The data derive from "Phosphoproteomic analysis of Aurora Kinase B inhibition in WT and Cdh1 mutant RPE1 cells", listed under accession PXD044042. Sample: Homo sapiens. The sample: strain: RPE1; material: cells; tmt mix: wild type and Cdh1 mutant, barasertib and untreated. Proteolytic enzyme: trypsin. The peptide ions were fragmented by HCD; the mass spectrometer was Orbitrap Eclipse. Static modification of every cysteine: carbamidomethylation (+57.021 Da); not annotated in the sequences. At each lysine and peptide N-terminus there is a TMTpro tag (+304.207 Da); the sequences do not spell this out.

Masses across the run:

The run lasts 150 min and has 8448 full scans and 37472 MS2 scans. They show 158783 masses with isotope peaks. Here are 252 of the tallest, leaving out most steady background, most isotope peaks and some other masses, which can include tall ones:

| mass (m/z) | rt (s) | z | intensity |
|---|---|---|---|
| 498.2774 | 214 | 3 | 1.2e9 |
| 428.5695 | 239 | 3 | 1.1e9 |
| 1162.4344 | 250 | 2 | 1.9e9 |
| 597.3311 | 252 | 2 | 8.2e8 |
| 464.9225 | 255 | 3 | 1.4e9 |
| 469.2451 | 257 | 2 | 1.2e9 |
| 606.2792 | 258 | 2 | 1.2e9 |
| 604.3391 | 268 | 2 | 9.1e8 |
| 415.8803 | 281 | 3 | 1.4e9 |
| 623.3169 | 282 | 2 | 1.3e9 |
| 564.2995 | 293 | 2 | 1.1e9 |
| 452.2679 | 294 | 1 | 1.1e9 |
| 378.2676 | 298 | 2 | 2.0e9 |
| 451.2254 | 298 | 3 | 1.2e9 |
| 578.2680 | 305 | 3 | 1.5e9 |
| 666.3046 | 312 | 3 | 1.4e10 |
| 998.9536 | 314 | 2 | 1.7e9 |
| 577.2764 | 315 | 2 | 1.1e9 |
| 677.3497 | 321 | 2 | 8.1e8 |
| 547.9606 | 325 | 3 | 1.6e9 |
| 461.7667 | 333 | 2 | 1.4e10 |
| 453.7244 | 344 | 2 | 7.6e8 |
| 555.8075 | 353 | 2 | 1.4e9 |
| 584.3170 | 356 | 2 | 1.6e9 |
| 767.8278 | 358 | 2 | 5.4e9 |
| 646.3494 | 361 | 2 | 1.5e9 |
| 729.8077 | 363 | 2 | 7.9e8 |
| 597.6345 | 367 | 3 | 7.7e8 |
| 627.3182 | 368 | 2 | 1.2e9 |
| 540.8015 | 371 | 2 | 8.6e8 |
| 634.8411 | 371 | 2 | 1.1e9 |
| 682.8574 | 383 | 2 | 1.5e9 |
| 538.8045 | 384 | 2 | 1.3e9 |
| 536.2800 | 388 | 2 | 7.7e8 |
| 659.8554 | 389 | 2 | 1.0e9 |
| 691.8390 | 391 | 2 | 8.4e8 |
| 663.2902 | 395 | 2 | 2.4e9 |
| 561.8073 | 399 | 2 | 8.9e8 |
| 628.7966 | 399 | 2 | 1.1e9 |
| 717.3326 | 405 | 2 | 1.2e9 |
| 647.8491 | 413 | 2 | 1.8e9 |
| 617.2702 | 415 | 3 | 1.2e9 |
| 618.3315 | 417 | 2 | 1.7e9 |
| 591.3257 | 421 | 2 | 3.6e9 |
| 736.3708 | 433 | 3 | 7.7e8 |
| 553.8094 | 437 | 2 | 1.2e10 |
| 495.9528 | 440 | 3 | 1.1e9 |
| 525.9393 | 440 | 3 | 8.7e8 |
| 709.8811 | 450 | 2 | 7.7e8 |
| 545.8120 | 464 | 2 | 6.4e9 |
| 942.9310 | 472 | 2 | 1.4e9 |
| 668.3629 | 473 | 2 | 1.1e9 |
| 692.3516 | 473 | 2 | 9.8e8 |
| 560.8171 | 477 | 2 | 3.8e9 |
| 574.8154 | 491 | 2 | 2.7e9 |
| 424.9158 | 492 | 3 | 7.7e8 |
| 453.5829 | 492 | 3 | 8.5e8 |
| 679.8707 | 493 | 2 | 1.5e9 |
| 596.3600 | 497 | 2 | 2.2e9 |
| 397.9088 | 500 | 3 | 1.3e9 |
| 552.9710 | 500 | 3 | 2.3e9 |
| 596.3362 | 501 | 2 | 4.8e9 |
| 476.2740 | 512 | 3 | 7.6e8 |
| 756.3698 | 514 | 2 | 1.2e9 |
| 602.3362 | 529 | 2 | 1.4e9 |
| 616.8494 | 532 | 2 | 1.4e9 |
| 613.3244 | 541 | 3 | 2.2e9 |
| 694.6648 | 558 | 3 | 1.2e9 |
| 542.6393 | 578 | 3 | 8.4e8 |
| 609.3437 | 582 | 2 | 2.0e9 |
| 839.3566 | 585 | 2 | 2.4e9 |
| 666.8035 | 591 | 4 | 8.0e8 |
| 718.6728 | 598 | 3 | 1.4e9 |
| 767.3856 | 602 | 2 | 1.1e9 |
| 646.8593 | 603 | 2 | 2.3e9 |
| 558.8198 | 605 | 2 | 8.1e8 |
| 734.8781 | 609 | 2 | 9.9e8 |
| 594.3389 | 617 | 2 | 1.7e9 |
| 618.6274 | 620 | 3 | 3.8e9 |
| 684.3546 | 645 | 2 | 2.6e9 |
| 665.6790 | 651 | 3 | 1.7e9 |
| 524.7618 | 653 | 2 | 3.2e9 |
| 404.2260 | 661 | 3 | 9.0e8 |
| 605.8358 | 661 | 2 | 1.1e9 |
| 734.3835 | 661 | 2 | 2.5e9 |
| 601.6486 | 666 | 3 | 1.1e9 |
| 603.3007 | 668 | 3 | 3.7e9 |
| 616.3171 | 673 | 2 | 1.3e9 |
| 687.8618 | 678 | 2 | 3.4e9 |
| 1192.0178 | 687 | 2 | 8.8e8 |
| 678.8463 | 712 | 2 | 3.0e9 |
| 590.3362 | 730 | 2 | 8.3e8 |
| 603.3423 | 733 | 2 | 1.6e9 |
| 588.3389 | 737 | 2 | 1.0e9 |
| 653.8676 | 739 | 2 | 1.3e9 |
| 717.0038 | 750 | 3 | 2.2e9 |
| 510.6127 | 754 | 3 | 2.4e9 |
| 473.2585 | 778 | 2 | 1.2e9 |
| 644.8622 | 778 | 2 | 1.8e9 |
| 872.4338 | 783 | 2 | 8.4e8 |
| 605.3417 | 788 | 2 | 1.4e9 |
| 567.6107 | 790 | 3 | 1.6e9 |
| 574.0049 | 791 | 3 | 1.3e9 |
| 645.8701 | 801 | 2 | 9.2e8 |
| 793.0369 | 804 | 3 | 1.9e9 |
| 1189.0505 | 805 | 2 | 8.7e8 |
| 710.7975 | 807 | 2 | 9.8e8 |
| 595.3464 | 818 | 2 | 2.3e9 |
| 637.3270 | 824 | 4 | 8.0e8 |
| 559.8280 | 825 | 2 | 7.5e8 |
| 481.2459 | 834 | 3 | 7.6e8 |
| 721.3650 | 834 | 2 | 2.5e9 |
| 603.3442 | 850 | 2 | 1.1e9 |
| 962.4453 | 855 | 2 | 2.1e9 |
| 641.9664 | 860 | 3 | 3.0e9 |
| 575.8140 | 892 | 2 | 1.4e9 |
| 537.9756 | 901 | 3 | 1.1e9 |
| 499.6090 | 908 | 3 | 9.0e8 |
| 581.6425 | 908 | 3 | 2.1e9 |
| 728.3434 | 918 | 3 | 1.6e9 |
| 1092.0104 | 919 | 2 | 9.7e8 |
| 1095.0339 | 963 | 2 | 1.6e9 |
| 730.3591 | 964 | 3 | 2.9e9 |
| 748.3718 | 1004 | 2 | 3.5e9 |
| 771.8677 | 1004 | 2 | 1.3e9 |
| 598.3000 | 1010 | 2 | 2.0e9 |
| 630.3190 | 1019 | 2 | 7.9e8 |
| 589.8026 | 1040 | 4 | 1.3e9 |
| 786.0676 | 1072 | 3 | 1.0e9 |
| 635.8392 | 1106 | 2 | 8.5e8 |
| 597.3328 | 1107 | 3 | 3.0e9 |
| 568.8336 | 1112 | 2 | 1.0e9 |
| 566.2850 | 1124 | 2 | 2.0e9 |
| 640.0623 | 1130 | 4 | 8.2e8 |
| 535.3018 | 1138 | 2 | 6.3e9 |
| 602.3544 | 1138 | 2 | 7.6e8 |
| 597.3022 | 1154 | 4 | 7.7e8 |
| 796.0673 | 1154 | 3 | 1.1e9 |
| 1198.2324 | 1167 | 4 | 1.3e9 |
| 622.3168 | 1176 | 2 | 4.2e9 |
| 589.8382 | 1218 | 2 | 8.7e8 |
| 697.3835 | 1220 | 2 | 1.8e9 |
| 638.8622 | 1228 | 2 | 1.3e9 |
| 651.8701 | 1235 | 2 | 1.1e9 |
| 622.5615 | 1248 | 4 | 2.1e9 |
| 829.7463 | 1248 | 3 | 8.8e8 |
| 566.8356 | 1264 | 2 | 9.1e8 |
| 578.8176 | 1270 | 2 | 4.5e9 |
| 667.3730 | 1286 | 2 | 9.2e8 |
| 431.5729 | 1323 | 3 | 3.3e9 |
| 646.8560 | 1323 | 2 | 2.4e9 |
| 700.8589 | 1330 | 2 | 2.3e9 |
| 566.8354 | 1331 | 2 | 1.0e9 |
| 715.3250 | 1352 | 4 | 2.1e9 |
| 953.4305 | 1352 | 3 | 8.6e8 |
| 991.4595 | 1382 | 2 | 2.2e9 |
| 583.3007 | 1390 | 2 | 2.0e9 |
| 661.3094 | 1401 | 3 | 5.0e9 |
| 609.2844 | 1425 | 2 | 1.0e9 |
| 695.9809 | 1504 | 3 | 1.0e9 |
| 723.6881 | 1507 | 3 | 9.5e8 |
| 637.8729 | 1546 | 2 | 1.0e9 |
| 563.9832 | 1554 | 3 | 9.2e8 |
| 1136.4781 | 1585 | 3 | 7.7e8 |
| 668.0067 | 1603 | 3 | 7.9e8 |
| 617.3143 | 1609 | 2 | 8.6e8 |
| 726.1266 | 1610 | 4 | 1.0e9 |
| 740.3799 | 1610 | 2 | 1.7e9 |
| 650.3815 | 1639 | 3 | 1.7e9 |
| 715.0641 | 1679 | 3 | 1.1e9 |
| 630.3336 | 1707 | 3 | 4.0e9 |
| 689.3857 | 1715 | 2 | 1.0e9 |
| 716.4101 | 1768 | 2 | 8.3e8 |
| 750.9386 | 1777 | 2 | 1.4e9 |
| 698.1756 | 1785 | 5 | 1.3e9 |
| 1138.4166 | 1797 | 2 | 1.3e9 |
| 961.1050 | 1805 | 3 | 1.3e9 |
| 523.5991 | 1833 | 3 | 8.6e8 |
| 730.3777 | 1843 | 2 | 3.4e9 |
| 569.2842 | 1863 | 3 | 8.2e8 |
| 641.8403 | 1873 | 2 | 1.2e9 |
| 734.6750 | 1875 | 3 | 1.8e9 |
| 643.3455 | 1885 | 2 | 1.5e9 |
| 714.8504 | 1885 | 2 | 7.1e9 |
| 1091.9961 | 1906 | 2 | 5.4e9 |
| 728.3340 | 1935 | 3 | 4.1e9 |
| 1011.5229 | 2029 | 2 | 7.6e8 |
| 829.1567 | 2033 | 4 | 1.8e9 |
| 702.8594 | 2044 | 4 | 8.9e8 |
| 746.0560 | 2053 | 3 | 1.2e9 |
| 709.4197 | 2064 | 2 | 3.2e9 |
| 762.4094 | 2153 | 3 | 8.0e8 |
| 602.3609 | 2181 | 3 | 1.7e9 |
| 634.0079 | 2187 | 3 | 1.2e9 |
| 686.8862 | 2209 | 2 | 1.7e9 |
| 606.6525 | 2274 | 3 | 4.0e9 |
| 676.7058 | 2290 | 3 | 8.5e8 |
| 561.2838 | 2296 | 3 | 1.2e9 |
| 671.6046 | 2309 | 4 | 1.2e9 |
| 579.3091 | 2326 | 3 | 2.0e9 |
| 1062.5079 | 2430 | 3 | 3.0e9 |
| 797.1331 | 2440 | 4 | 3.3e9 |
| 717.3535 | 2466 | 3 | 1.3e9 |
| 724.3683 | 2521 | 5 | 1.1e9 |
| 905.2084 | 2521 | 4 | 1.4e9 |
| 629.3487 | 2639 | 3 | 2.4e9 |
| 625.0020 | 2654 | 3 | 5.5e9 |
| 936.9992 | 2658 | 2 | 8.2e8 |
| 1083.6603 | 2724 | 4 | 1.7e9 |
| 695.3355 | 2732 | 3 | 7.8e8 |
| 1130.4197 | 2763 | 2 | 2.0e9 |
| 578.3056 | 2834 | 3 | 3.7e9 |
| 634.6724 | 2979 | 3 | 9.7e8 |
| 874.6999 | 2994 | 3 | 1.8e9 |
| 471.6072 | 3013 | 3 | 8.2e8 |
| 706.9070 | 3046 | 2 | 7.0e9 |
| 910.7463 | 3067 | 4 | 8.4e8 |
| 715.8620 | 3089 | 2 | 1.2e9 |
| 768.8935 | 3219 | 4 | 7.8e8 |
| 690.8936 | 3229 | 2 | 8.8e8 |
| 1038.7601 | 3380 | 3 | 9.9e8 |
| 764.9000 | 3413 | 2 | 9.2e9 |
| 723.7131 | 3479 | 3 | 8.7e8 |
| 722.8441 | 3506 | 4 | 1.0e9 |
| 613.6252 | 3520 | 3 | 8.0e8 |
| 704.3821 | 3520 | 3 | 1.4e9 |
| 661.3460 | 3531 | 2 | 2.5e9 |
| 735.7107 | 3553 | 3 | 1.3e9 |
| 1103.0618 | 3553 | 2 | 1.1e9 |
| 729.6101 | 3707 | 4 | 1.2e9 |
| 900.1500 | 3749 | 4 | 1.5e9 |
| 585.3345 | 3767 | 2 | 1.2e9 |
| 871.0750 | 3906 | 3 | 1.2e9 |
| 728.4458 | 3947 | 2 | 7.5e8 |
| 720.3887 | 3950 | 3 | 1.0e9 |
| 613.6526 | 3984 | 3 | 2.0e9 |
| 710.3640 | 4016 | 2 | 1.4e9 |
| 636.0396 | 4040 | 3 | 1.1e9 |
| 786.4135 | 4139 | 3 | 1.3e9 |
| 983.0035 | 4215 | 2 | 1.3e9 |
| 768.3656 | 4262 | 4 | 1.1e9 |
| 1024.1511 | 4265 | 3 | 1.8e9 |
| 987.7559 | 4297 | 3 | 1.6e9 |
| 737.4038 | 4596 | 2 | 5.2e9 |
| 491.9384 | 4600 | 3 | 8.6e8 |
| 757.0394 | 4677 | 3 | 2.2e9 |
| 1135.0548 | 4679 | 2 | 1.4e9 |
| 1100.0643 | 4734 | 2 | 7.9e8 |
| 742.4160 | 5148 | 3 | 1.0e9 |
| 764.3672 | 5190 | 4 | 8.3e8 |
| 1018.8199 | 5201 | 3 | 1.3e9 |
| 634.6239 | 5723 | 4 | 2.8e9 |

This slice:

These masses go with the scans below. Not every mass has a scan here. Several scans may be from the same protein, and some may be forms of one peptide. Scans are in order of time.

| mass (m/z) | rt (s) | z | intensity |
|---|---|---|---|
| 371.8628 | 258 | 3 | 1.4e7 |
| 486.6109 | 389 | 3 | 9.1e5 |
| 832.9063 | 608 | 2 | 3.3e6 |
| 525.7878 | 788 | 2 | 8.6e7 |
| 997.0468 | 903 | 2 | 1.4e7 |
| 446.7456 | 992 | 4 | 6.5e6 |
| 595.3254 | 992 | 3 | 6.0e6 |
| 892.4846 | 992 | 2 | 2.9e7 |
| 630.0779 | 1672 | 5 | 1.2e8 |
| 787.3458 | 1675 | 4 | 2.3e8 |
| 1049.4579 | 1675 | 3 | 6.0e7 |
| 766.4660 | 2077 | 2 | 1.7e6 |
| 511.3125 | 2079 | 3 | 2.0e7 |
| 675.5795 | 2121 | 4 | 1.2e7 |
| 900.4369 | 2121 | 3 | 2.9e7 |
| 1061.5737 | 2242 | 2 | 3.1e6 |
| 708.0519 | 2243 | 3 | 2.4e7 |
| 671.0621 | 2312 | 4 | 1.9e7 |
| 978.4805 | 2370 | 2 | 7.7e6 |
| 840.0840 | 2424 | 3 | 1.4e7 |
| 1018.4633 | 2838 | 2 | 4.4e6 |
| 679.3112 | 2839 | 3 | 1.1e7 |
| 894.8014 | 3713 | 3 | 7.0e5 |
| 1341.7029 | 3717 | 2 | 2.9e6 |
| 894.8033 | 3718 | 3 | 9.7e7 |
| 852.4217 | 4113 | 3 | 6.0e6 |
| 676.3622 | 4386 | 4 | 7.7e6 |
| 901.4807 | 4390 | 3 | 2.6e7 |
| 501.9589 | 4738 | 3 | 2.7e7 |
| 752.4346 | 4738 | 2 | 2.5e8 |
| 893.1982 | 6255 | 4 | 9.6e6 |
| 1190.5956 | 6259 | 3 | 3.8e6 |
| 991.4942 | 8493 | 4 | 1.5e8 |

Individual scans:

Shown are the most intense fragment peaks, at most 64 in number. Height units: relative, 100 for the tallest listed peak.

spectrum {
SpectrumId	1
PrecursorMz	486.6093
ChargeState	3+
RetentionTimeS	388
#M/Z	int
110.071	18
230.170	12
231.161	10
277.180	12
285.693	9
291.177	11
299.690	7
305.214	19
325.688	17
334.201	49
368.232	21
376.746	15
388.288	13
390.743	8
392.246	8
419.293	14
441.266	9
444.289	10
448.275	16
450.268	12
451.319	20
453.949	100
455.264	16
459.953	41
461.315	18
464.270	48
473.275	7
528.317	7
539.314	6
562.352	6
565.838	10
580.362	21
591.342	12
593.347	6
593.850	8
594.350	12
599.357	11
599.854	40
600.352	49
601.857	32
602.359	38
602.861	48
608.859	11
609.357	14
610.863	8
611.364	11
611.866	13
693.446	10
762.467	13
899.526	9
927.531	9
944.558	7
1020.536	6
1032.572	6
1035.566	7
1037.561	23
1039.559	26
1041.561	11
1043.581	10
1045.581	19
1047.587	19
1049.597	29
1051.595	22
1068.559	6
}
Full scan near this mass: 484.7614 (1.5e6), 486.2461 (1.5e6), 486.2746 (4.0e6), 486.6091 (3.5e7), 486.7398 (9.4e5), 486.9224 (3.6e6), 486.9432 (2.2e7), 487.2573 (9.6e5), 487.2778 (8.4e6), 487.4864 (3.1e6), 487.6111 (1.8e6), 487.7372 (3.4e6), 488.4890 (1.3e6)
Assignment: no peptide assigned

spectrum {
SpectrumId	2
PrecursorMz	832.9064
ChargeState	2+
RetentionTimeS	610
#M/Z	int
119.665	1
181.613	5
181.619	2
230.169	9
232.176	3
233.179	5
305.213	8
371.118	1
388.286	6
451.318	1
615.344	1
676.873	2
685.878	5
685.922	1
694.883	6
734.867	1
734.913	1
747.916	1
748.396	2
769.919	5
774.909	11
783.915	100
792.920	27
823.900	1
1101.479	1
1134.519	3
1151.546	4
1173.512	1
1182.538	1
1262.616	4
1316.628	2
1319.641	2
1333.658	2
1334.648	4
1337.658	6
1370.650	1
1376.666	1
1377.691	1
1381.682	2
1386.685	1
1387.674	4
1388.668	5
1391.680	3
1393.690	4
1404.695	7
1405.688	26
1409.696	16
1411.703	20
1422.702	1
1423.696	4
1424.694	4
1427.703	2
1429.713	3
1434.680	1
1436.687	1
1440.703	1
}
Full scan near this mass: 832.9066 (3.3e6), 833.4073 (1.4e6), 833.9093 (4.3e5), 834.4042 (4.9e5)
Assignment: no confident match

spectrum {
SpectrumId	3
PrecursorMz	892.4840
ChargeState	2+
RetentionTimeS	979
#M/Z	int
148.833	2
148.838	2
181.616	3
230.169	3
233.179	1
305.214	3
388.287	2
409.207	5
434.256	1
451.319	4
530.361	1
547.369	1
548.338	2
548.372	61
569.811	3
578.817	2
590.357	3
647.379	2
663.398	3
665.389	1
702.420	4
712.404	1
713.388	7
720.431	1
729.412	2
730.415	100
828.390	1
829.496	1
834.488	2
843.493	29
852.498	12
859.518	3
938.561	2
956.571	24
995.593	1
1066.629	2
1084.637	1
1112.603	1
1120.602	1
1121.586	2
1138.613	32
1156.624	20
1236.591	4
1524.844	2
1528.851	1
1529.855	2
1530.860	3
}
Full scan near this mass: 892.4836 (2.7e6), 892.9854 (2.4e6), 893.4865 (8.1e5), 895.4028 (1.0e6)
Assignment: ERGT[Phospho]PPVDPK
How sure: 99%
Peak identities: 451.319 = y1+ | 548.372 = y2+ | 663.398 = y3+ | 859.518 = y5+ | 956.571 = y6+ | 434.256 = b1+ | 590.357 = b2+ | 647.379 = b3+ | 828.390 = b4+ | 1236.591 = b8+ | 530.361 = y2-H2O+ | 938.561 = y6-H2O+ | 730.415 = b4-H3PO4+ | 1138.613 = b8-H3PO4+ | 569.811 = b8-H3PO4++ | 843.493 = precursor-H3PO4++ | 409.207 = int PPVD | 305.214 = tag ion

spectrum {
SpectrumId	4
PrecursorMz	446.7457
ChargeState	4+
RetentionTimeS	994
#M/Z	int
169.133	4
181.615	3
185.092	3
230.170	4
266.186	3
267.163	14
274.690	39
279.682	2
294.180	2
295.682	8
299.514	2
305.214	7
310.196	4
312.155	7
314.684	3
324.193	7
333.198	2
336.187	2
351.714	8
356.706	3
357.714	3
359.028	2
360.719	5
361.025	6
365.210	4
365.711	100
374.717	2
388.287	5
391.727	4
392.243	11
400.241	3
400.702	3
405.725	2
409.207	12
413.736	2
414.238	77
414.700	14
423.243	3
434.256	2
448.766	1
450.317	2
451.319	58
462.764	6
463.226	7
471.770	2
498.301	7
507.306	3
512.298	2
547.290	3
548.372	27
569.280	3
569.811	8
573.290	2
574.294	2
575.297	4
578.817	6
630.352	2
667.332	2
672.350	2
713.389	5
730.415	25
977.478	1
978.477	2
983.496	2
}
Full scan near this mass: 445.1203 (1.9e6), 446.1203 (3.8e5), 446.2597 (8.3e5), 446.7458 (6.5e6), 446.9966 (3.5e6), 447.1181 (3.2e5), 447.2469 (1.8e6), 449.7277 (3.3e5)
The same neutral mass as scan 3, in a different charge state and at about the same time. The peaks in common include that scan's b1+, y1+ and y2+.
Assignment: ERGT[Phospho]PPVDPK
How sure: 99%
Peak identities: 451.319 = y1+ | 548.372 = y2+ | 274.690 = y2++ | 434.256 = b1+ | 295.682 = b2++ | 324.193 = b3++ | 414.700 = b4++ | 463.226 = b5++ | 667.332 = b9++ | 630.352 = b3-NH3+ | 730.415 = b4-H3PO4+ | 365.711 = b4-H3PO4++ | 414.238 = b5-H3PO4++ | 462.764 = b6-H3PO4++ | 512.298 = b7-H3PO4++ | 569.811 = b8-H3PO4++ | 294.180 = int PPV | 312.155 = int PVD | 409.207 = int PPVD | 305.214 = tag ion

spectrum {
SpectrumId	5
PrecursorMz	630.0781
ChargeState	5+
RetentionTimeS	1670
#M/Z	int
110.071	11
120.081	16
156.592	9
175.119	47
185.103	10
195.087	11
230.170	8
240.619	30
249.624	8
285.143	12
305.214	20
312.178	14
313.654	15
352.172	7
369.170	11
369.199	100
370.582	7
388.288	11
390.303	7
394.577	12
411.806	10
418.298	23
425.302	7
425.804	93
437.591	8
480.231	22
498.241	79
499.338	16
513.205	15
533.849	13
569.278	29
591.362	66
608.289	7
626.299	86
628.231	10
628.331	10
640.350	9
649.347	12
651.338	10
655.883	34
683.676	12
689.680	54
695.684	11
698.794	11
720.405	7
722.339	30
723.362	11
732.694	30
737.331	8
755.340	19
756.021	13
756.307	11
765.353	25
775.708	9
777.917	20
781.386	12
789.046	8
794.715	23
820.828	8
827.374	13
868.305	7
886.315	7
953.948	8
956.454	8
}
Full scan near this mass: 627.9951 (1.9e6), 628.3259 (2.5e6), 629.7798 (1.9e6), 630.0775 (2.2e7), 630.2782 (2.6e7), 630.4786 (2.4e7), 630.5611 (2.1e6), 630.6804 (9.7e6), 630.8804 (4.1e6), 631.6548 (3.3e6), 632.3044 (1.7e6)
Assignment: LKFS[Phospho]DEEDGRDS[Phospho]DEEGAEGHR
How sure: 99%
Peak identities: 175.119 = y1+ | 312.178 = y2+ | 156.592 = y2++ | 369.199 = y3+ | 185.103 = y3++ | 498.241 = y4+ | 249.624 = y4++ | 569.278 = y5+ | 285.143 = y5++ | 626.299 = y6+ | 313.654 = y6++ | 755.340 = y7+ | 418.298 = b1+ | 425.804 = b2++ | 499.338 = b3++ | 640.350 = b5++ | 352.172 = y3-NH3+ | 480.231 = y4-H2O+ | 240.619 = y4-H2O++ | 608.289 = y6-H2O+ | 737.331 = y7-H2O+ | 369.170 = y7-H2O++ | 698.794 = y13-H3PO4++ | 756.307 = y14-H3PO4++ | 820.828 = y15-H3PO4++ | 533.849 = b4-H3PO4++ | 591.362 = b5-H3PO4++ | 655.883 = b6-H3PO4++ | 720.405 = b7-H3PO4++ | 777.917 = b8-H3PO4++ | 390.303 = a1+ | 195.087 = int GH | 110.071 = imm(H) | 120.081 = imm(F) | 305.214 = tag ion

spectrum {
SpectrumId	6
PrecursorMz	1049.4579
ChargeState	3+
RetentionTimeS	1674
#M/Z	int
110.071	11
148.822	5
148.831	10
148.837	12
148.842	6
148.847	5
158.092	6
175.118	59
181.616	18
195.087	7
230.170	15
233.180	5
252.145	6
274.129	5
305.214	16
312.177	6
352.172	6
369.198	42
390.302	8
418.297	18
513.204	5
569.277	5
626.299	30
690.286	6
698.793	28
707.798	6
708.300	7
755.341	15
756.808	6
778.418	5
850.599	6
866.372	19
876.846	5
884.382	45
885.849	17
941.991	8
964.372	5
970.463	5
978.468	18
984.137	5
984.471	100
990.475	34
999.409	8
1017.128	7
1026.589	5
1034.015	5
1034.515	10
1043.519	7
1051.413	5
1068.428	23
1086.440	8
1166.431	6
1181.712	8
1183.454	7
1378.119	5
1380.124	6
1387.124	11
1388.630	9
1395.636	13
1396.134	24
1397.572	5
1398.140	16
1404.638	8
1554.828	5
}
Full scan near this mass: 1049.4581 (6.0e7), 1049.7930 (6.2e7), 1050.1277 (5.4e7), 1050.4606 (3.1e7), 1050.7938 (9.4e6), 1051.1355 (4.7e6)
The same neutral mass as scan 5, in a different charge state and at about the same time. Shared peaks include that scan's b1+, y1+, y2+, y3+, y5+, y6+ and y7+.
Assignment: LKFS[Phospho]DEEDGRDS[Phospho]DEEGAEGHR
How sure: 99%
Peak identities: 175.118 = y1+ | 312.177 = y2+ | 369.198 = y3+ | 569.277 = y5+ | 626.299 = y6+ | 755.341 = y7+ | 884.382 = y8+ | 999.409 = y9+ | 418.297 = b1+ | 850.599 = b2+ | 158.092 = y1-NH3+ | 352.172 = y3-NH3+ | 866.372 = y8-H2O+ | 1068.428 = y10-H3PO4+ | 1183.454 = y11-H3PO4+ | 698.793 = y13-H3PO4++ | 1181.712 = b5-H3PO4+ | 1554.828 = b8-H3PO4+ | 941.991 = b11-H3PO4++ | 390.302 = a1+ | 195.087 = int GH | 110.071 = imm(H) | 305.214 = tag ion

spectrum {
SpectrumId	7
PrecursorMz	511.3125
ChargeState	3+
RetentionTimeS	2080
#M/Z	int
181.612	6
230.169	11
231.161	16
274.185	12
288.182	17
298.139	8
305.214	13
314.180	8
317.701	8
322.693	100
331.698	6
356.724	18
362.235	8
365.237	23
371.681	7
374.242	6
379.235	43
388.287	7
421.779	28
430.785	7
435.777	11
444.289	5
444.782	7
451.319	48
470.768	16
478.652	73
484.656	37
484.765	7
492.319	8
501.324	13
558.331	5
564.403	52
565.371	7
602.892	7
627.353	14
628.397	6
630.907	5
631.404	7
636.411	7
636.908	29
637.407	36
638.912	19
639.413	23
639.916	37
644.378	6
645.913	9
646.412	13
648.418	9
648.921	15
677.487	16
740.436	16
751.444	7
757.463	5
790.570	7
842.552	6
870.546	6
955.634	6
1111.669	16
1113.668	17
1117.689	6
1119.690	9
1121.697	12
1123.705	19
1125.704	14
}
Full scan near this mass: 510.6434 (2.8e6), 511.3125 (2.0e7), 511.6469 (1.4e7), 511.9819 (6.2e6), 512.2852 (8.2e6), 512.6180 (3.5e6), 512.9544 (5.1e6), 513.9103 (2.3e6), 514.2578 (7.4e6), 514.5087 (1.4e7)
Assignment: RNS[Phospho]LILK
How sure: 90%
Peak identities: 451.319 = y1+ | 564.403 = y2+ | 677.487 = y3+ | 790.570 = y4+ | 231.161 = b1++ | 288.182 = b2++ | 371.681 = b3++ | 484.765 = b5++ | 558.331 = b2-NH3+ | 644.378 = b3-H3PO4+ | 322.693 = b3-H3PO4++ | 757.463 = b4-H3PO4+ | 379.235 = b4-H3PO4++ | 870.546 = b5-H3PO4+ | 435.777 = b5-H3PO4++ | 492.319 = b6-H3PO4++ | 478.652 = precursor-H3PO4+++ | 305.214 = tag ion

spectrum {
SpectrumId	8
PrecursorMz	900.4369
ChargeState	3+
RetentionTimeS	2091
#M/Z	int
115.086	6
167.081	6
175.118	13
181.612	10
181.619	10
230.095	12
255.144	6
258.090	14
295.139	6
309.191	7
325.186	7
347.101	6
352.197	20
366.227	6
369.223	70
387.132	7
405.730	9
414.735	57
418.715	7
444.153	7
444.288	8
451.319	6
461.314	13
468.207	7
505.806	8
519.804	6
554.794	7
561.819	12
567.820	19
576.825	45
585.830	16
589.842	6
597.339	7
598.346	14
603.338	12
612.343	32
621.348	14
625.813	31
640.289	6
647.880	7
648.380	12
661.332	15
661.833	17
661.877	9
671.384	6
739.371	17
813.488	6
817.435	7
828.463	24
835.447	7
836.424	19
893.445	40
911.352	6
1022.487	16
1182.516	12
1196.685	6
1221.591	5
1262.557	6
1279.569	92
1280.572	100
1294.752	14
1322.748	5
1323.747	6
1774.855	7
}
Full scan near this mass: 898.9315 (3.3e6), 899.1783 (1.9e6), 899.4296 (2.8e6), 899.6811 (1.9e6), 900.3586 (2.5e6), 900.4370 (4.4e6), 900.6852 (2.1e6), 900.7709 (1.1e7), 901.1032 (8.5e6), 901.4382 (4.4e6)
Assignment: RPGGSS[Phospho]PLNAVPCEGPPGSEPPR
How sure: 90%
Other candidates: RPGGS[Phospho]SPLNAVPCEGPPGSEPPR (10%)
Peak identities (top candidate): 175.118 = y1+ | 369.223 = y3+ | 739.371 = y7+ | 836.424 = y8+ | 418.715 = y8++ | 893.445 = y9+ | 1022.487 = y10+ | 1182.516 = y11+ | 1279.569 = y12+ | 640.289 = y12++ | 461.314 = b1+ | 625.813 = b9++ | 661.332 = b10++ | 255.144 = y2-NH3+ | 352.197 = y3-NH3+ | 828.463 = b6-H3PO4+ | 414.735 = b6-H3PO4++ | 519.804 = b8-H3PO4++ | 576.825 = b9-H3PO4++ | 612.343 = b10-H3PO4++ | 1322.748 = b11-H3PO4+ | 661.877 = b11-H3PO4++ | 230.095 = int PC-CO | 258.090 = int PC | 325.186 = int PLN | 347.101 = int CEG | 387.132 = int PCE | 444.153 = int PCEG | 468.207 = int PPGSE | 661.833 = b10++ isotope | 1280.572 = y12+ isotope | 1323.747 = b11-H3PO4+ isotope

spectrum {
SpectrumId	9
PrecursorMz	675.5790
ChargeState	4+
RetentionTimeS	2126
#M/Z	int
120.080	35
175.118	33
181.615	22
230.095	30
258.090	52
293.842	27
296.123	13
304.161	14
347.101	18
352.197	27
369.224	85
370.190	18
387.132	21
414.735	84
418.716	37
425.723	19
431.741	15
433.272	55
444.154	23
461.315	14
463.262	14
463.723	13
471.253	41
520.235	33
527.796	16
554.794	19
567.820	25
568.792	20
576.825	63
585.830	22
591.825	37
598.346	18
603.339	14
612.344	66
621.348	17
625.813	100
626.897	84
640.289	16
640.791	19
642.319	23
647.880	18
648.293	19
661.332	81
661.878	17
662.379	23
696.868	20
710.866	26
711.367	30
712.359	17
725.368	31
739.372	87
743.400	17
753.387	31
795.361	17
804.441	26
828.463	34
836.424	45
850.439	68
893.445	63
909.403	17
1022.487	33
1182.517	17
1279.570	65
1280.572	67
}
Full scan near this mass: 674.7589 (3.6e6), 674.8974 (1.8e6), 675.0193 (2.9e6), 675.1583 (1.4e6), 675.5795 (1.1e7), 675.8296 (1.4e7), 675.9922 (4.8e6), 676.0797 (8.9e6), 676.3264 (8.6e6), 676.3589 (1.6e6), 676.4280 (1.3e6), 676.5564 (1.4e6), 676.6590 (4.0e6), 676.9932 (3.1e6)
The same neutral mass as scan 8, at another charge. The peaks in common include that scan's y7+, y8+, y8++, y9+, y10+, y11+, y12+ and y12++.
Assignment: RPGGSS[Phospho]PLNAVPCEGPPGSEPPR
How sure: 75%
Other candidates: RPGGS[Phospho]SPLNAVPCEGPPGSEPPR (25%)
Peak identities (top candidate): 175.118 = y1+ | 369.224 = y3+ | 642.319 = y6+ | 739.372 = y7+ | 370.190 = y7++ | 836.424 = y8+ | 418.716 = y8++ | 893.445 = y9+ | 1022.487 = y10+ | 1182.517 = y11+ | 1279.570 = y12+ | 640.289 = y12++ | 461.315 = b1+ | 463.723 = b6++ | 568.792 = b8++ | 625.813 = b9++ | 661.332 = b10++ | 710.866 = b11++ | 352.197 = y3-NH3+ | 828.463 = b6-H3PO4+ | 414.735 = b6-H3PO4++ | 463.262 = b7-H3PO4++ | 576.825 = b9-H3PO4++ | 612.344 = b10-H3PO4++ | 661.878 = b11-H3PO4++ | 230.095 = int PC-CO | 258.090 = int PC | 347.101 = int CEG | 387.132 = int PCE | 444.154 = int PCEG | 640.791 = y12++ isotope | 662.379 = b11-H3PO4++ isotope | 711.367 = b11++ isotope | 1280.572 = y12+ isotope

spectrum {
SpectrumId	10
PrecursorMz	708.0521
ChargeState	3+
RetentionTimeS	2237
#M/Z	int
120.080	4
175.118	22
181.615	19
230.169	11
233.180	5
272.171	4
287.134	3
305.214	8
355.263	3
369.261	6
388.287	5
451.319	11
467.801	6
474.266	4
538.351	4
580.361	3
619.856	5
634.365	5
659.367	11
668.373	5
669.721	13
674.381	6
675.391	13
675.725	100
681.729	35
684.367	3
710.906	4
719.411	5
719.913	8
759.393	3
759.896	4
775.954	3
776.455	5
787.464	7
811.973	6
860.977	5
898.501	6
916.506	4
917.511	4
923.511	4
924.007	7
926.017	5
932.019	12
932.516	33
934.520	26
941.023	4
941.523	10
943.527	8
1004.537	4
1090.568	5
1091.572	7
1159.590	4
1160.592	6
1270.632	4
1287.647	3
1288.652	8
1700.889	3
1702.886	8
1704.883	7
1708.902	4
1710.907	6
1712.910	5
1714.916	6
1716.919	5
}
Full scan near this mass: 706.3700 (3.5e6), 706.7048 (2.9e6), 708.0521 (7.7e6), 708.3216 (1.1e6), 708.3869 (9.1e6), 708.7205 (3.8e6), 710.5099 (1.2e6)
Assignment: KQS[Phospho]SSEISLAVER
How sure: 98%
Peak identities: 175.118 = y1+ | 474.266 = y4+ | 674.381 = y6+ | 787.464 = y7+ | 916.506 = y8+ | 1090.568 = y10+ | 369.261 = b1++ | 287.134 = y2-NH3+ | 898.501 = y8-H2O+ | 1159.590 = y11-H3PO4+ | 1287.647 = y12-H3PO4+ | 467.801 = b3-H3PO4++ | 719.411 = b8-H3PO4++ | 759.393 = b8-H2O++ | 775.954 = b9-H3PO4++ | 1702.886 = b10-NH3+ | 675.391 = precursor-H3PO4+++ | 305.214 = tag ion | 719.913 = b8-H3PO4++ isotope | 759.896 = b8-H2O++ isotope | 776.455 = b9-H3PO4++ isotope | 917.511 = y8+ isotope | 1091.572 = y10+ isotope

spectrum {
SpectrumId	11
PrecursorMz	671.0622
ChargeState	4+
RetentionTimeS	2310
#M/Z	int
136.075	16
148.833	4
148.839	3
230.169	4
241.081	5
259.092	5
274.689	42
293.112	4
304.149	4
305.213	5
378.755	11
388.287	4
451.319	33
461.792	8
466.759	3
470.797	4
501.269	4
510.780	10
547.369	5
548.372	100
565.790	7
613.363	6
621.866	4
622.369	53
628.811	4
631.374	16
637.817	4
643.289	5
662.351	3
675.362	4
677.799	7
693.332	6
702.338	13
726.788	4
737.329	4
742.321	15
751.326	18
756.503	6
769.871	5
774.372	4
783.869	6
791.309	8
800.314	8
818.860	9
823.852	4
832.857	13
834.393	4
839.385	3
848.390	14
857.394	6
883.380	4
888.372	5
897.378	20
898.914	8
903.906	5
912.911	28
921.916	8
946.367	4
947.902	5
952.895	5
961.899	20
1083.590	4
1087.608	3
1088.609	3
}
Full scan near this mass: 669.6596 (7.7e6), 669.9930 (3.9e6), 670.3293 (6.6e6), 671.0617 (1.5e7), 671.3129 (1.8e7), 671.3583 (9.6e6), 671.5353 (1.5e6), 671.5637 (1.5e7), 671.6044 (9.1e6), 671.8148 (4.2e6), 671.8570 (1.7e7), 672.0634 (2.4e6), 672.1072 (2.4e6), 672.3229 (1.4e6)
Assignment: T[Phospho]ASETRS[Phospho]EGSEYEEIPK
How sure: 40%
Other candidates: TAS[Phospho]ETRS[Phospho]EGSEYEEIPK (35%); TASET[Phospho]RS[Phospho]EGSEYEEIPK (10%)
Peak identities (top candidate): 451.319 = y1+ | 548.372 = y2+ | 274.689 = y2++ | 800.314 = b11++ | 946.367 = b13++ | 675.362 = b4-H3PO4+ | 466.759 = b6-H3PO4++ | 643.289 = b9-H3PO4++ | 726.788 = b10-H2O++ | 751.326 = b11-H3PO4++ | 791.309 = b11-H2O++ | 832.857 = b12-H3PO4++ | 897.378 = b13-H3PO4++ | 961.899 = b14-H3PO4++ | 241.081 = int EE-H2O | 259.092 = int EE | 293.112 = int EY | 136.075 = imm(Y) | 305.213 = tag ion

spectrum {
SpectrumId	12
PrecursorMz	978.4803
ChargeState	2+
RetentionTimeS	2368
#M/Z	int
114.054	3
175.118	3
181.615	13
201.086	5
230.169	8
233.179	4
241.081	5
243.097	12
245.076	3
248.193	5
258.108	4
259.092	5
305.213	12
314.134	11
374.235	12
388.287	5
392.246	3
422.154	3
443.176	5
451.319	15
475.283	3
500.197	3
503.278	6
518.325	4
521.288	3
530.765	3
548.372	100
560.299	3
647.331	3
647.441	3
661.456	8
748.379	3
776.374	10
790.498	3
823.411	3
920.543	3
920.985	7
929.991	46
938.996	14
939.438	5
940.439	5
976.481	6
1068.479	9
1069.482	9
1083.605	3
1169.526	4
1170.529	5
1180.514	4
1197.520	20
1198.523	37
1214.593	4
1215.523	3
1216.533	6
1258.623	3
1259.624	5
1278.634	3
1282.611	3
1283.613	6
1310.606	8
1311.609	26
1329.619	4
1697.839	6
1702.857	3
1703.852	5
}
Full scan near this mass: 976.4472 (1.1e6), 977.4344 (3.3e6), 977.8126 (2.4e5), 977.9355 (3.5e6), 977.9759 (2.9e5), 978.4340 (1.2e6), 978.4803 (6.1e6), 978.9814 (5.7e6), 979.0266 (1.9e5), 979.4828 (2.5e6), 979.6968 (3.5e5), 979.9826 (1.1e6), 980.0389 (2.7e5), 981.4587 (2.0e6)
Assignment: SEGS[Phospho]EYEEIPK
How sure: 45%
Other candidates: SEGS[Phospho]EYEELPK (45%); S[Phospho]EGSEYEEIPK (10%)
Peak identities (top candidate): 451.319 = y1+ | 548.372 = y2+ | 661.456 = y3+ | 790.498 = y4+ | 392.246 = b1+ | 521.288 = b2+ | 503.278 = b2-H2O+ | 560.299 = b3-H2O+ | 647.331 = b4-H3PO4+ | 776.374 = b5-H3PO4+ | 939.438 = b6-H3PO4+ | 1068.479 = b7-H3PO4+ | 1197.520 = b8-H3PO4+ | 1310.606 = b9-H3PO4+ | 422.154 = int EYE | 305.213 = tag ion | 940.439 = b6-H3PO4+ isotope | 1069.482 = b7-H3PO4+ isotope

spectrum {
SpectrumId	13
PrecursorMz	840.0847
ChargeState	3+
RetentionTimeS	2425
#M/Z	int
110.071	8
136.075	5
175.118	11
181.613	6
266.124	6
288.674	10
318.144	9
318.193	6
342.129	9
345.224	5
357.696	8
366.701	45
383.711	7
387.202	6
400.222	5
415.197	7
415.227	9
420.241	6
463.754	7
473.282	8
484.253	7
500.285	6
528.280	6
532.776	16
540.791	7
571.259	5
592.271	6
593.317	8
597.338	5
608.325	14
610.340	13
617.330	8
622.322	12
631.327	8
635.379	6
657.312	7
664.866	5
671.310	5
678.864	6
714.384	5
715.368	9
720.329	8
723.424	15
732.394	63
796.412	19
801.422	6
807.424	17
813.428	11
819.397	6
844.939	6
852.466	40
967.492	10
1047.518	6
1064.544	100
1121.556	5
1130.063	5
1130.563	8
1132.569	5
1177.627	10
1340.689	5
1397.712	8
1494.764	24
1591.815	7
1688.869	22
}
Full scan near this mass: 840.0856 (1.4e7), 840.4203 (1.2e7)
Assignment: DRSS[Phospho]PPPGYIPDELHQVAR
How sure: 98%
Peak identities: 175.118 = y1+ | 345.224 = y3+ | 473.282 = y4+ | 610.340 = y5+ | 723.424 = y6+ | 852.466 = y7+ | 967.492 = y8+ | 484.253 = y8++ | 1064.544 = y9+ | 532.776 = y9++ | 1177.627 = y10+ | 1340.689 = y11+ | 1397.712 = y12+ | 1494.764 = y13+ | 1591.815 = y14+ | 796.412 = y14++ | 1688.869 = y15+ | 844.939 = y15++ | 420.241 = b1+ | 288.674 = b2++ | 671.310 = b9++ | 593.317 = y5-NH3+ | 1047.518 = y9-NH3+ | 732.394 = b4-H3PO4+ | 366.701 = b4-H3PO4++ | 415.227 = b5-H3PO4++ | 463.754 = b6-H3PO4++ | 540.791 = b8-H3PO4++ | 622.322 = b9-H3PO4++ | 678.864 = b10-H3PO4++ | 635.379 = a3+ | 807.424 = precursor-H3PO4+++ | 266.124 = int HQ | 318.144 = int PGY | 342.129 = int PDE | 415.197 = int PPGY | 528.280 = int PPGYI | 592.271 = int PDELH | 720.329 = int PDELHQ | 110.071 = imm(H) | 136.075 = imm(Y)

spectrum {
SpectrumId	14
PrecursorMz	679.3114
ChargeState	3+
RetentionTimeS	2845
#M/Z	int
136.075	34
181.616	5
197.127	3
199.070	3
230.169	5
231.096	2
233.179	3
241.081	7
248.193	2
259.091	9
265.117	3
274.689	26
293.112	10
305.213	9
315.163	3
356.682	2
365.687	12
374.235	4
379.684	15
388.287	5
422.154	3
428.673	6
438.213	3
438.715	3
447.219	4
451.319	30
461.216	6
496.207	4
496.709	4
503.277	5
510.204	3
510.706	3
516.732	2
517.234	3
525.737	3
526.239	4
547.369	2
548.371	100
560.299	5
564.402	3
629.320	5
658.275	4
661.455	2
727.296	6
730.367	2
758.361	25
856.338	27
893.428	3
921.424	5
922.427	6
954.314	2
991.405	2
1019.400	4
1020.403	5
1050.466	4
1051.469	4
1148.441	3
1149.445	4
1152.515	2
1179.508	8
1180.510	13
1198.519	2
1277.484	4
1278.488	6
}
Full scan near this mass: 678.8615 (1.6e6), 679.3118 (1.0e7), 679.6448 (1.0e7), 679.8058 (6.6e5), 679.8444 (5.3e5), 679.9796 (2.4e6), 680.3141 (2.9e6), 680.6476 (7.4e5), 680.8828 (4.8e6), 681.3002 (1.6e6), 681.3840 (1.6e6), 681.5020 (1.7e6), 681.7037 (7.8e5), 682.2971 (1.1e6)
Assignment: S[Phospho]EGS[Phospho]EYEEIPK
How sure: 50%
Other candidates: S[Phospho]EGS[Phospho]EYEELPK (50%)
Peak identities (top candidate): 451.319 = y1+ | 548.371 = y2+ | 274.689 = y2++ | 661.455 = y3+ | 658.275 = b3+ | 954.314 = b5+ | 503.277 = b2-H3PO4+ | 560.299 = b3-H3PO4+ | 727.296 = b4-H3PO4+ | 856.338 = b5-H3PO4+ | 1019.400 = b6-H3PO4+ | 1148.441 = b7-H3PO4+ | 1277.484 = b8-H3PO4+ | 231.096 = int EE-CO | 241.081 = int EE-H2O | 259.091 = int EE | 265.117 = int EY-CO | 293.112 = int EY | 422.154 = int EYE | 136.075 = imm(Y) | 305.213 = tag ion | 1020.403 = b6-H3PO4+ isotope

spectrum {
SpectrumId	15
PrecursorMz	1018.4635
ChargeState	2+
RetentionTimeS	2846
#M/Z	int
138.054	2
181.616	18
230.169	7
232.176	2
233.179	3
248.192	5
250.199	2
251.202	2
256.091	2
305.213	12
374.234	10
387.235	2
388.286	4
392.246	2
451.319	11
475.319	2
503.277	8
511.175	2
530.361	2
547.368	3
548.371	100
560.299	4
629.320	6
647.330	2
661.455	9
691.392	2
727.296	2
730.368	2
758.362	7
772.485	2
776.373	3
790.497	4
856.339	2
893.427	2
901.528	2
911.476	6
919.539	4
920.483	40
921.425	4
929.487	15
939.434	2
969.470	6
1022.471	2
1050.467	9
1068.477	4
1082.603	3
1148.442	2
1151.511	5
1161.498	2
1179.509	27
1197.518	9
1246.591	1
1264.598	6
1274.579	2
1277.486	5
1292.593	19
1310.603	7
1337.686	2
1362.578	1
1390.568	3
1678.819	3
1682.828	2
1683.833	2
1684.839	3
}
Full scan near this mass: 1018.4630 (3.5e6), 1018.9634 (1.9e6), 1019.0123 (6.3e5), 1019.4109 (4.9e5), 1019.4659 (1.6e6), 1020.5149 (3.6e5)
Assignment: S[Phospho]EGS[Phospho]EYEEIPK
How sure: 45%
Other candidates: S[Phospho]EGS[Phospho]EYEELPK (45%); S[Phospho]EGSEY[Phospho]EEIPK (5%)
Peak identities (top candidate): 451.319 = y1+ | 548.371 = y2+ | 661.455 = y3+ | 790.497 = y4+ | 919.539 = y5+ | 1082.603 = y6+ | 530.361 = y2-H2O+ | 772.485 = y4-H2O+ | 901.528 = y5-H2O+ | 1337.686 = y9-H3PO4+ | 503.277 = b2-H3PO4+ | 560.299 = b3-H3PO4+ | 727.296 = b4-H3PO4+ | 856.339 = b5-H3PO4+ | 1148.442 = b7-H3PO4+ | 1277.486 = b8-H3PO4+ | 1390.568 = b9-H3PO4+ | 969.470 = precursor-H3PO4++ | 305.213 = tag ion

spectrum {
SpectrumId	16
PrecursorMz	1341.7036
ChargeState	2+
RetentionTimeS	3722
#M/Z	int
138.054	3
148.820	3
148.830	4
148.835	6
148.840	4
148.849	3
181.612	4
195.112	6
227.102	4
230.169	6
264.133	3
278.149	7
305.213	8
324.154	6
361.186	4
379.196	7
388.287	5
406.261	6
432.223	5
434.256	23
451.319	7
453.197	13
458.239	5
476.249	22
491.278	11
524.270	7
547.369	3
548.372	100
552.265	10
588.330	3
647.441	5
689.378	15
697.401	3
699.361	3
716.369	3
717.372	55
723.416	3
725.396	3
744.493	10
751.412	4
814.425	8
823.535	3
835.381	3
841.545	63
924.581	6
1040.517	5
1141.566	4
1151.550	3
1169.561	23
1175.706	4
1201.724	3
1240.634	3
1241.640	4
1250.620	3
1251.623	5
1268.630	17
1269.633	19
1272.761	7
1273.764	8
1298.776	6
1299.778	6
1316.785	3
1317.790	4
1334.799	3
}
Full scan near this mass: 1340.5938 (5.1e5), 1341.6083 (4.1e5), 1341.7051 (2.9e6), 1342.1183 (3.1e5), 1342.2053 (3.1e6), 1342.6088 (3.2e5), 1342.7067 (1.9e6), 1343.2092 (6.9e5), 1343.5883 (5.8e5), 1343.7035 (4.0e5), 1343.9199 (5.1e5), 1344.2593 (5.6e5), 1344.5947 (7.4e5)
Assignment: EGPEPPEEVPPPTT[Phospho]PPVPK
How sure: 95%
Peak identities: 451.319 = y1+ | 548.372 = y2+ | 647.441 = y3+ | 744.493 = y4+ | 841.545 = y5+ | 434.256 = b1+ | 491.278 = b2+ | 588.330 = b3+ | 717.372 = b4+ | 814.425 = b5+ | 1040.517 = b7+ | 1169.561 = b8+ | 1268.630 = b9+ | 924.581 = y6-H3PO4+ | 1316.785 = y10-H3PO4+ | 699.361 = b4-H2O+ | 1151.550 = b8-H2O+ | 1250.620 = b9-H2O+ | 406.261 = a1+ | 689.378 = a4+ | 1141.566 = a8+ | 1240.634 = a9+ | 195.112 = int PP | 227.102 = int PE | 324.154 = int PEP | 453.197 = int EPPE | 552.265 = int PPEEV | 305.213 = tag ion | 1241.640 = a9+ isotope | 1251.623 = b9-H2O+ isotope | 1269.633 = b9+ isotope | 1317.790 = y10-H3PO4+ isotope

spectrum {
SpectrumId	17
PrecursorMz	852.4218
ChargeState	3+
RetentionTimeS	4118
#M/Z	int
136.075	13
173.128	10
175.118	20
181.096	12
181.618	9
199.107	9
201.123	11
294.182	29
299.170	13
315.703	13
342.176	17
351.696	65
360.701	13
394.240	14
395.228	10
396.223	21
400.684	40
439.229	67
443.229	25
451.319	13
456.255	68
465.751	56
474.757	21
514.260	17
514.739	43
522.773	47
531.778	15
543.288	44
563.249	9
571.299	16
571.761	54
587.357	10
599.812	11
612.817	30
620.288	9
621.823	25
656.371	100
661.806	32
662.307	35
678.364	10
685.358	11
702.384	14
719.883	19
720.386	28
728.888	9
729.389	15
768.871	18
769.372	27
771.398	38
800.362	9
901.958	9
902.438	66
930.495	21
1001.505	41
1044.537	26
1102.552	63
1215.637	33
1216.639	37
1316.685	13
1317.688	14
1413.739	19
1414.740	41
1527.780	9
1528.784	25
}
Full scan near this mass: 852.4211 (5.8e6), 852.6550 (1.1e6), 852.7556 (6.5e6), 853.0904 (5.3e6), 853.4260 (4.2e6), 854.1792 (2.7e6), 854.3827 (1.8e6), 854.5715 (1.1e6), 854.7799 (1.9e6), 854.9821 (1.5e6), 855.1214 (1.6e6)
Assignment: RGS[Phospho]DIDNPTLTVMDISPPSR
How sure: 99%
Peak identities: 175.118 = y1+ | 456.255 = y4+ | 543.288 = y5+ | 656.371 = y6+ | 771.398 = y7+ | 902.438 = y8+ | 1001.505 = y9+ | 1102.552 = y10+ | 1215.637 = y11+ | 1316.685 = y12+ | 1413.739 = y13+ | 1527.780 = y14+ | 800.362 = b4+ | 400.684 = b4++ | 514.739 = b6++ | 571.761 = b7++ | 620.288 = b8++ | 342.176 = y3-NH3+ | 439.229 = y4-NH3+ | 599.812 = y11-NH3++ | 587.357 = b3-H3PO4+ | 294.182 = b3-H3PO4++ | 702.384 = b4-H3PO4+ | 351.696 = b4-H3PO4++ | 930.495 = b6-H3PO4+ | 465.751 = b6-H3PO4++ | 1044.537 = b7-H3PO4+ | 522.773 = b7-H3PO4++ | 563.249 = b7-NH3++ | 571.299 = b8-H3PO4++ | 621.823 = b9-H3PO4++ | 661.806 = b9-H2O++ | 678.364 = b10-H3PO4++ | 728.888 = b11-H3PO4++ | 768.871 = b11-H2O++ | 173.128 = int TV-CO | 181.096 = int PT-H2O | 199.107 = int PT | 201.123 = int TV | 395.228 = int ISPP | 662.307 = b9-H2O++ isotope | 729.389 = b11-H3PO4++ isotope | 769.372 = b11-H2O++ isotope | 1216.639 = y11+ isotope | 1317.688 = y12+ isotope

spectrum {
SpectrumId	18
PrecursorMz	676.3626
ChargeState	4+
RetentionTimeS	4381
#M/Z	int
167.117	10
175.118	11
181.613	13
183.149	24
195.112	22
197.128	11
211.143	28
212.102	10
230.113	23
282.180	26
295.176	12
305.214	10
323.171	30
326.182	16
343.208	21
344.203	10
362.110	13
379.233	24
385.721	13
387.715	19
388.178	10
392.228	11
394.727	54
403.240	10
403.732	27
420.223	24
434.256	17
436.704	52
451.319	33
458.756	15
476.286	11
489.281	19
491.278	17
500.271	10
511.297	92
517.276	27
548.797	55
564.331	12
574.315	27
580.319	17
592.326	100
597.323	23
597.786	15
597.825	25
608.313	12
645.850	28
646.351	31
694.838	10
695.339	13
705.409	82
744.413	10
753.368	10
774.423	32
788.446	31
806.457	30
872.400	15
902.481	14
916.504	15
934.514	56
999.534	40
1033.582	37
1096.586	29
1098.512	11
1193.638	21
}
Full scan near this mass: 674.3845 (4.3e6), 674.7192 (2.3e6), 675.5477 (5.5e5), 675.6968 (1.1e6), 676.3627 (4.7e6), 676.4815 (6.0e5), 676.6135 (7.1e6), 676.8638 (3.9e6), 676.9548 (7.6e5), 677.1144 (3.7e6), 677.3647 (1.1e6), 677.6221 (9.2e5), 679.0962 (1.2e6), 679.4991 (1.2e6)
Assignment: EGTLTQVPLAPPPPGAPPS[Phospho]PAPAR
How sure: 99%
Peak identities: 175.118 = y1+ | 343.208 = y3+ | 511.297 = y5+ | 388.178 = y7++ | 872.400 = y8+ | 436.704 = y8++ | 597.786 = y12++ | 694.838 = y14++ | 434.256 = b1+ | 491.278 = b2+ | 592.326 = b3+ | 705.409 = b4+ | 806.457 = b5+ | 934.514 = b6+ | 1033.582 = b7+ | 326.182 = y3-NH3+ | 580.319 = y6-H3PO4+ | 774.423 = y8-H3PO4+ | 387.715 = y8-H3PO4++ | 902.481 = y10-H3PO4+ | 500.271 = y11-H3PO4++ | 1096.586 = y12-H3PO4+ | 548.797 = y12-H3PO4++ | 1193.638 = y13-H3PO4+ | 597.323 = y13-H3PO4++ | 645.850 = y14-H3PO4++ | 574.315 = b3-H2O+ | 788.446 = b5-H2O+ | 916.504 = b6-H2O+ | 564.331 = a3+ | 167.117 = int PP-CO | 183.149 = int PL-CO | 195.112 = int PP | 197.128 = int VP | 211.143 = int PL | 212.102 = int TQ-H2O | 230.113 = int TQ | 282.180 = int PLA | 323.171 = int PPGA | 362.110 = int PPS[Phospho] | 379.233 = int PLAP | 420.223 = int PPPGA | 476.286 = int PLAPP | 517.276 = int PPPPGA | 305.214 = tag ion | 597.825 = y13-H3PO4++ isotope | 646.351 = y14-H3PO4++ isotope | 695.339 = y14++ isotope

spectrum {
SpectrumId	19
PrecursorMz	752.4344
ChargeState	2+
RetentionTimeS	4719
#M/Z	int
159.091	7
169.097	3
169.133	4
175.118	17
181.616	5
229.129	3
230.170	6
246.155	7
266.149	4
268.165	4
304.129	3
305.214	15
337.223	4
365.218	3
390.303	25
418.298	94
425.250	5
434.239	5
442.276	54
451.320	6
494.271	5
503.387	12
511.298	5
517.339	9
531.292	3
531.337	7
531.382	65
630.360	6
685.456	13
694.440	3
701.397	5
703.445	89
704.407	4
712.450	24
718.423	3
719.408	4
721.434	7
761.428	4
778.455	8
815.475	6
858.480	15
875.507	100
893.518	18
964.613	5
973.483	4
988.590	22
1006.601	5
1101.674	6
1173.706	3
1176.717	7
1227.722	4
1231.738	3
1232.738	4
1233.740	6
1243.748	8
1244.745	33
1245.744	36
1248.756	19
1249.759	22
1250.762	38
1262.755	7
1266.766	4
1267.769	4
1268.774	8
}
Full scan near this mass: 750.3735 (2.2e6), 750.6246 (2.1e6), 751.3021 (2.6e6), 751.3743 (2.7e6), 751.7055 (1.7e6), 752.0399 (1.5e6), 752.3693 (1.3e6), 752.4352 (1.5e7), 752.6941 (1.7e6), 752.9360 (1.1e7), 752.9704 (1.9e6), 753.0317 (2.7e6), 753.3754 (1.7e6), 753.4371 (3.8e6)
Assignment: LIPGPLS[Phospho]PVAR
How sure: 99%
Peak identities: 175.118 = y1+ | 246.155 = y2+ | 442.276 = y4+ | 973.483 = y9+ | 418.298 = b1+ | 531.382 = b2+ | 685.456 = b4+ | 229.129 = y2-NH3+ | 425.250 = y4-NH3+ | 511.298 = y5-H3PO4+ | 721.434 = y7-H3PO4+ | 778.455 = y8-H3PO4+ | 875.507 = y9-H3PO4+ | 988.590 = y10-H3PO4+ | 964.613 = b7-H3PO4+ | 390.303 = a1+ | 503.387 = a2+ | 703.445 = precursor-H3PO4++ | 268.165 = int IPG | 365.218 = int IPGP | 305.214 = tag ion

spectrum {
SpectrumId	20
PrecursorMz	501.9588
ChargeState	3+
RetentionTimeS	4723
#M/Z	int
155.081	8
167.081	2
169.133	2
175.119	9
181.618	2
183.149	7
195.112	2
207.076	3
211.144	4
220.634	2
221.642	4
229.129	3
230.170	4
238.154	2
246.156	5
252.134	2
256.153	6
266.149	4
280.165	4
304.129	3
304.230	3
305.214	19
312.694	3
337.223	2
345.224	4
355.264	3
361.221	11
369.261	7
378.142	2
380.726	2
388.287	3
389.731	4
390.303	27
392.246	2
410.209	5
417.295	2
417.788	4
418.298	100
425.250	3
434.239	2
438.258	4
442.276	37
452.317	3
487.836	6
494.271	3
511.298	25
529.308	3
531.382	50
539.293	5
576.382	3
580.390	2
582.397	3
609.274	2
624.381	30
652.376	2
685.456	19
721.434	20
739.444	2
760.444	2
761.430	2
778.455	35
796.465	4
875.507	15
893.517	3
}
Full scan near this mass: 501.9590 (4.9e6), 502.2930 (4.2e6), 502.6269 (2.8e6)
Same neutral mass as scan 19, at another charge and at about the same time. The peaks in common include that scan's b1+, b2+, b4+, y1+, y2+ and y4+.
Assignment: LIPGPLS[Phospho]PVAR
How sure: 99%
Peak identities: 175.119 = y1+ | 246.156 = y2+ | 345.224 = y3+ | 442.276 = y4+ | 221.642 = y4++ | 609.274 = y5+ | 410.209 = y7++ | 418.298 = b1+ | 531.382 = b2+ | 685.456 = b4+ | 229.129 = y2-NH3+ | 425.250 = y4-NH3+ | 511.298 = y5-H3PO4+ | 256.153 = y5-H3PO4++ | 624.381 = y6-H3PO4+ | 312.694 = y6-H3PO4++ | 721.434 = y7-H3PO4+ | 361.221 = y7-H3PO4++ | 778.455 = y8-H3PO4+ | 389.731 = y8-H3PO4++ | 875.507 = y9-H3PO4+ | 438.258 = y9-H3PO4++ | 390.303 = a1+ | 155.081 = int PG | 183.149 = int IP-CO | 211.144 = int IP | 252.134 = int PGP | 378.142 = int PLS[Phospho] | 305.214 = tag ion

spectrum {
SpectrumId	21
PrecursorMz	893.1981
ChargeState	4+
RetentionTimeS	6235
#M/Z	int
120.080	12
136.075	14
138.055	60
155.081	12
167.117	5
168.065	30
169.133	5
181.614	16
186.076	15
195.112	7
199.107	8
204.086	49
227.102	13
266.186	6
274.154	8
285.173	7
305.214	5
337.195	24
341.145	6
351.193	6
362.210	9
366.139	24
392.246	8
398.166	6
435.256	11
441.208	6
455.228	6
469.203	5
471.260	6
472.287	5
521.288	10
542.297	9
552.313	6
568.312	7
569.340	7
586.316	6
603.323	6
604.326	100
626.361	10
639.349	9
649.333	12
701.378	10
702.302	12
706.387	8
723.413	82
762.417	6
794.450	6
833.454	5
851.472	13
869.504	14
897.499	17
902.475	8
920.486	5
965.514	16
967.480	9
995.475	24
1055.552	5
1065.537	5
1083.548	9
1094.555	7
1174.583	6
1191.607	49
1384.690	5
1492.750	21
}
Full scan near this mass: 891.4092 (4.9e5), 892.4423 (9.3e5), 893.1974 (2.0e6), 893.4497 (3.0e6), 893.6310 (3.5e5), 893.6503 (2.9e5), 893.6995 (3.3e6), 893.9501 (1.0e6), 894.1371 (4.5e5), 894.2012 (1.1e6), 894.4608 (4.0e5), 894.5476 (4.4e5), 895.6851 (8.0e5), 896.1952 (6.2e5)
Assignment: SET[Phospho]PPVPPPPPYLASYPGFPENGAPGPPISR
How sure: 99%
Peak identities: 472.287 = y4+ | 569.340 = y5+ | 285.173 = y5++ | 626.361 = y6+ | 723.413 = y7+ | 362.210 = y7++ | 794.450 = y8+ | 851.472 = y9+ | 965.514 = y10+ | 1094.555 = y11+ | 1191.607 = y12+ | 1492.750 = y15+ | 392.246 = b1+ | 521.288 = b2+ | 702.302 = b3+ | 995.475 = b6+ | 552.313 = y5-NH3+ | 706.387 = y7-NH3+ | 833.454 = y9-H2O+ | 1174.583 = y12-NH3+ | 604.326 = b3-H3PO4+ | 701.378 = b4-H3PO4+ | 897.499 = b6-H3PO4+ | 967.480 = a6+ | 155.081 = int PG | 167.117 = int PP-CO | 195.112 = int PP | 199.107 = int PE-CO | 227.102 = int PE | 341.145 = int PEN | 398.166 = int PENG | 455.228 = int PPPY | 469.203 = int PENGA | 471.260 = int PPYL | 542.297 = int PPYLA | 568.312 = int PPPYL | 639.349 = int PPPYLA | 649.333 = int PPPPPY | 120.080 = imm(F) | 136.075 = imm(Y) | 305.214 = tag ion

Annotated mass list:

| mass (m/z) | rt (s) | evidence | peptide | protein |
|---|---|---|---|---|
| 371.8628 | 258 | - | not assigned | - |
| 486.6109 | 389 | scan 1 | not assigned | - |
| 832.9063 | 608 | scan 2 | not assigned | - |
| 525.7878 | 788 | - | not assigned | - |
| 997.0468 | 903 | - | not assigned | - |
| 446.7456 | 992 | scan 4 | ERGT[Phospho]PPVDPK | PRRC2A |
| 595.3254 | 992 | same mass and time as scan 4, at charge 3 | ERGT[Phospho]PPVDPK | PRRC2A |
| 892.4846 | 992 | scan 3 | ERGT[Phospho]PPVDPK | PRRC2A |
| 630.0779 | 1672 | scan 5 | LKFS[Phospho]DEEDGRDS[Phospho]DEEGAEGHR | PRRC2A |
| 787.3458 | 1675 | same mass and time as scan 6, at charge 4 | LKFS[Phospho]DEEDGRDS[Phospho]DEEGAEGHR | PRRC2A |
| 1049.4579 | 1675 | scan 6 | LKFS[Phospho]DEEDGRDS[Phospho]DEEGAEGHR | PRRC2A |
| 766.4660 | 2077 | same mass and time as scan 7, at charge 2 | RNS[Phospho]LILK | - |
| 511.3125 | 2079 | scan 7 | RNS[Phospho]LILK | - |
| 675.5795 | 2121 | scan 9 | RPGGSS[Phospho]PLNAVPCEGPPGSEPPR (site uncertain) | PRRC2A |
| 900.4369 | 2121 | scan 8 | RPGGSS[Phospho]PLNAVPCEGPPGSEPPR (site uncertain) | PRRC2A |
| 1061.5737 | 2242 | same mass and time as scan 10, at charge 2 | KQS[Phospho]SSEISLAVER | PRRC2A |
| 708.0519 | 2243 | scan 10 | KQS[Phospho]SSEISLAVER | PRRC2A |
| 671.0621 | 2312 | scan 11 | T[Phospho]ASETRS[Phospho]EGSEYEEIPK (site uncertain) | PRRC2A |
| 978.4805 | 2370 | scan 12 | SEGS[Phospho]EYEEIPK (site uncertain) | PRRC2A (or a close relative) |
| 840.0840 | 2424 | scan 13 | DRSS[Phospho]PPPGYIPDELHQVAR | MAP3K2 |
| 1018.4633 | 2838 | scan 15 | S[Phospho]EGS[Phospho]EYEEIPK (site uncertain) | PRRC2A (or a close relative) |
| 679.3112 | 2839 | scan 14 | S[Phospho]EGS[Phospho]EYEEIPK (I or L uncertain) | PRRC2A (or a close relative) |
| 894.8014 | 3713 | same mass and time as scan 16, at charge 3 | EGPEPPEEVPPPTT[Phospho]PPVPK | PRRC2A |
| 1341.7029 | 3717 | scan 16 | EGPEPPEEVPPPTT[Phospho]PPVPK | PRRC2A |
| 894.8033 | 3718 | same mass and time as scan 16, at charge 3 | EGPEPPEEVPPPTT[Phospho]PPVPK | PRRC2A |
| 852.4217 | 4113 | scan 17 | RGS[Phospho]DIDNPTLTVMDISPPSR | MAP3K2 |
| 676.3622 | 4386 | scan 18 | EGTLTQVPLAPPPPGAPPS[Phospho]PAPAR | PRRC2A |
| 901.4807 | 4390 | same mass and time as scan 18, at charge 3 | EGTLTQVPLAPPPPGAPPS[Phospho]PAPAR | PRRC2A |
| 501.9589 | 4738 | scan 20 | LIPGPLS[Phospho]PVAR | PRRC2A |
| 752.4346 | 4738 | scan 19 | LIPGPLS[Phospho]PVAR | PRRC2A |
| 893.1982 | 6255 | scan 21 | SET[Phospho]PPVPPPPPYLASYPGFPENGAPGPPISR | PRRC2A |
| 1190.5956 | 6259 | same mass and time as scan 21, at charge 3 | SET[Phospho]PPVPPPPPYLASYPGFPENGAPGPPISR | PRRC2A |
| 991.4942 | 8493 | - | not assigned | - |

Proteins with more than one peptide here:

- Scans 3, 4, 5, 6, 8, 9, 10, 11, 12, 14, 15, 16, 18, 19, 20 and 21: 10 peptides of Protein PRRC2A (PRRC2A, P48634). These scans cover residues 339-359, 454-466, 597-615, 779-788, 823-853, 1083-1099, 1129-1152, 1213-1223 and 1686-1708 of its 2157 residues. 1 of the peptides could also come from a close relative.
- Scans 13 and 17: 2 peptides of Mitogen-activated protein kinase kinase kinase 2 (MAP3K2, Q9Y2U5). These scans cover residues 161-179 and 329-348 of its 619 residues.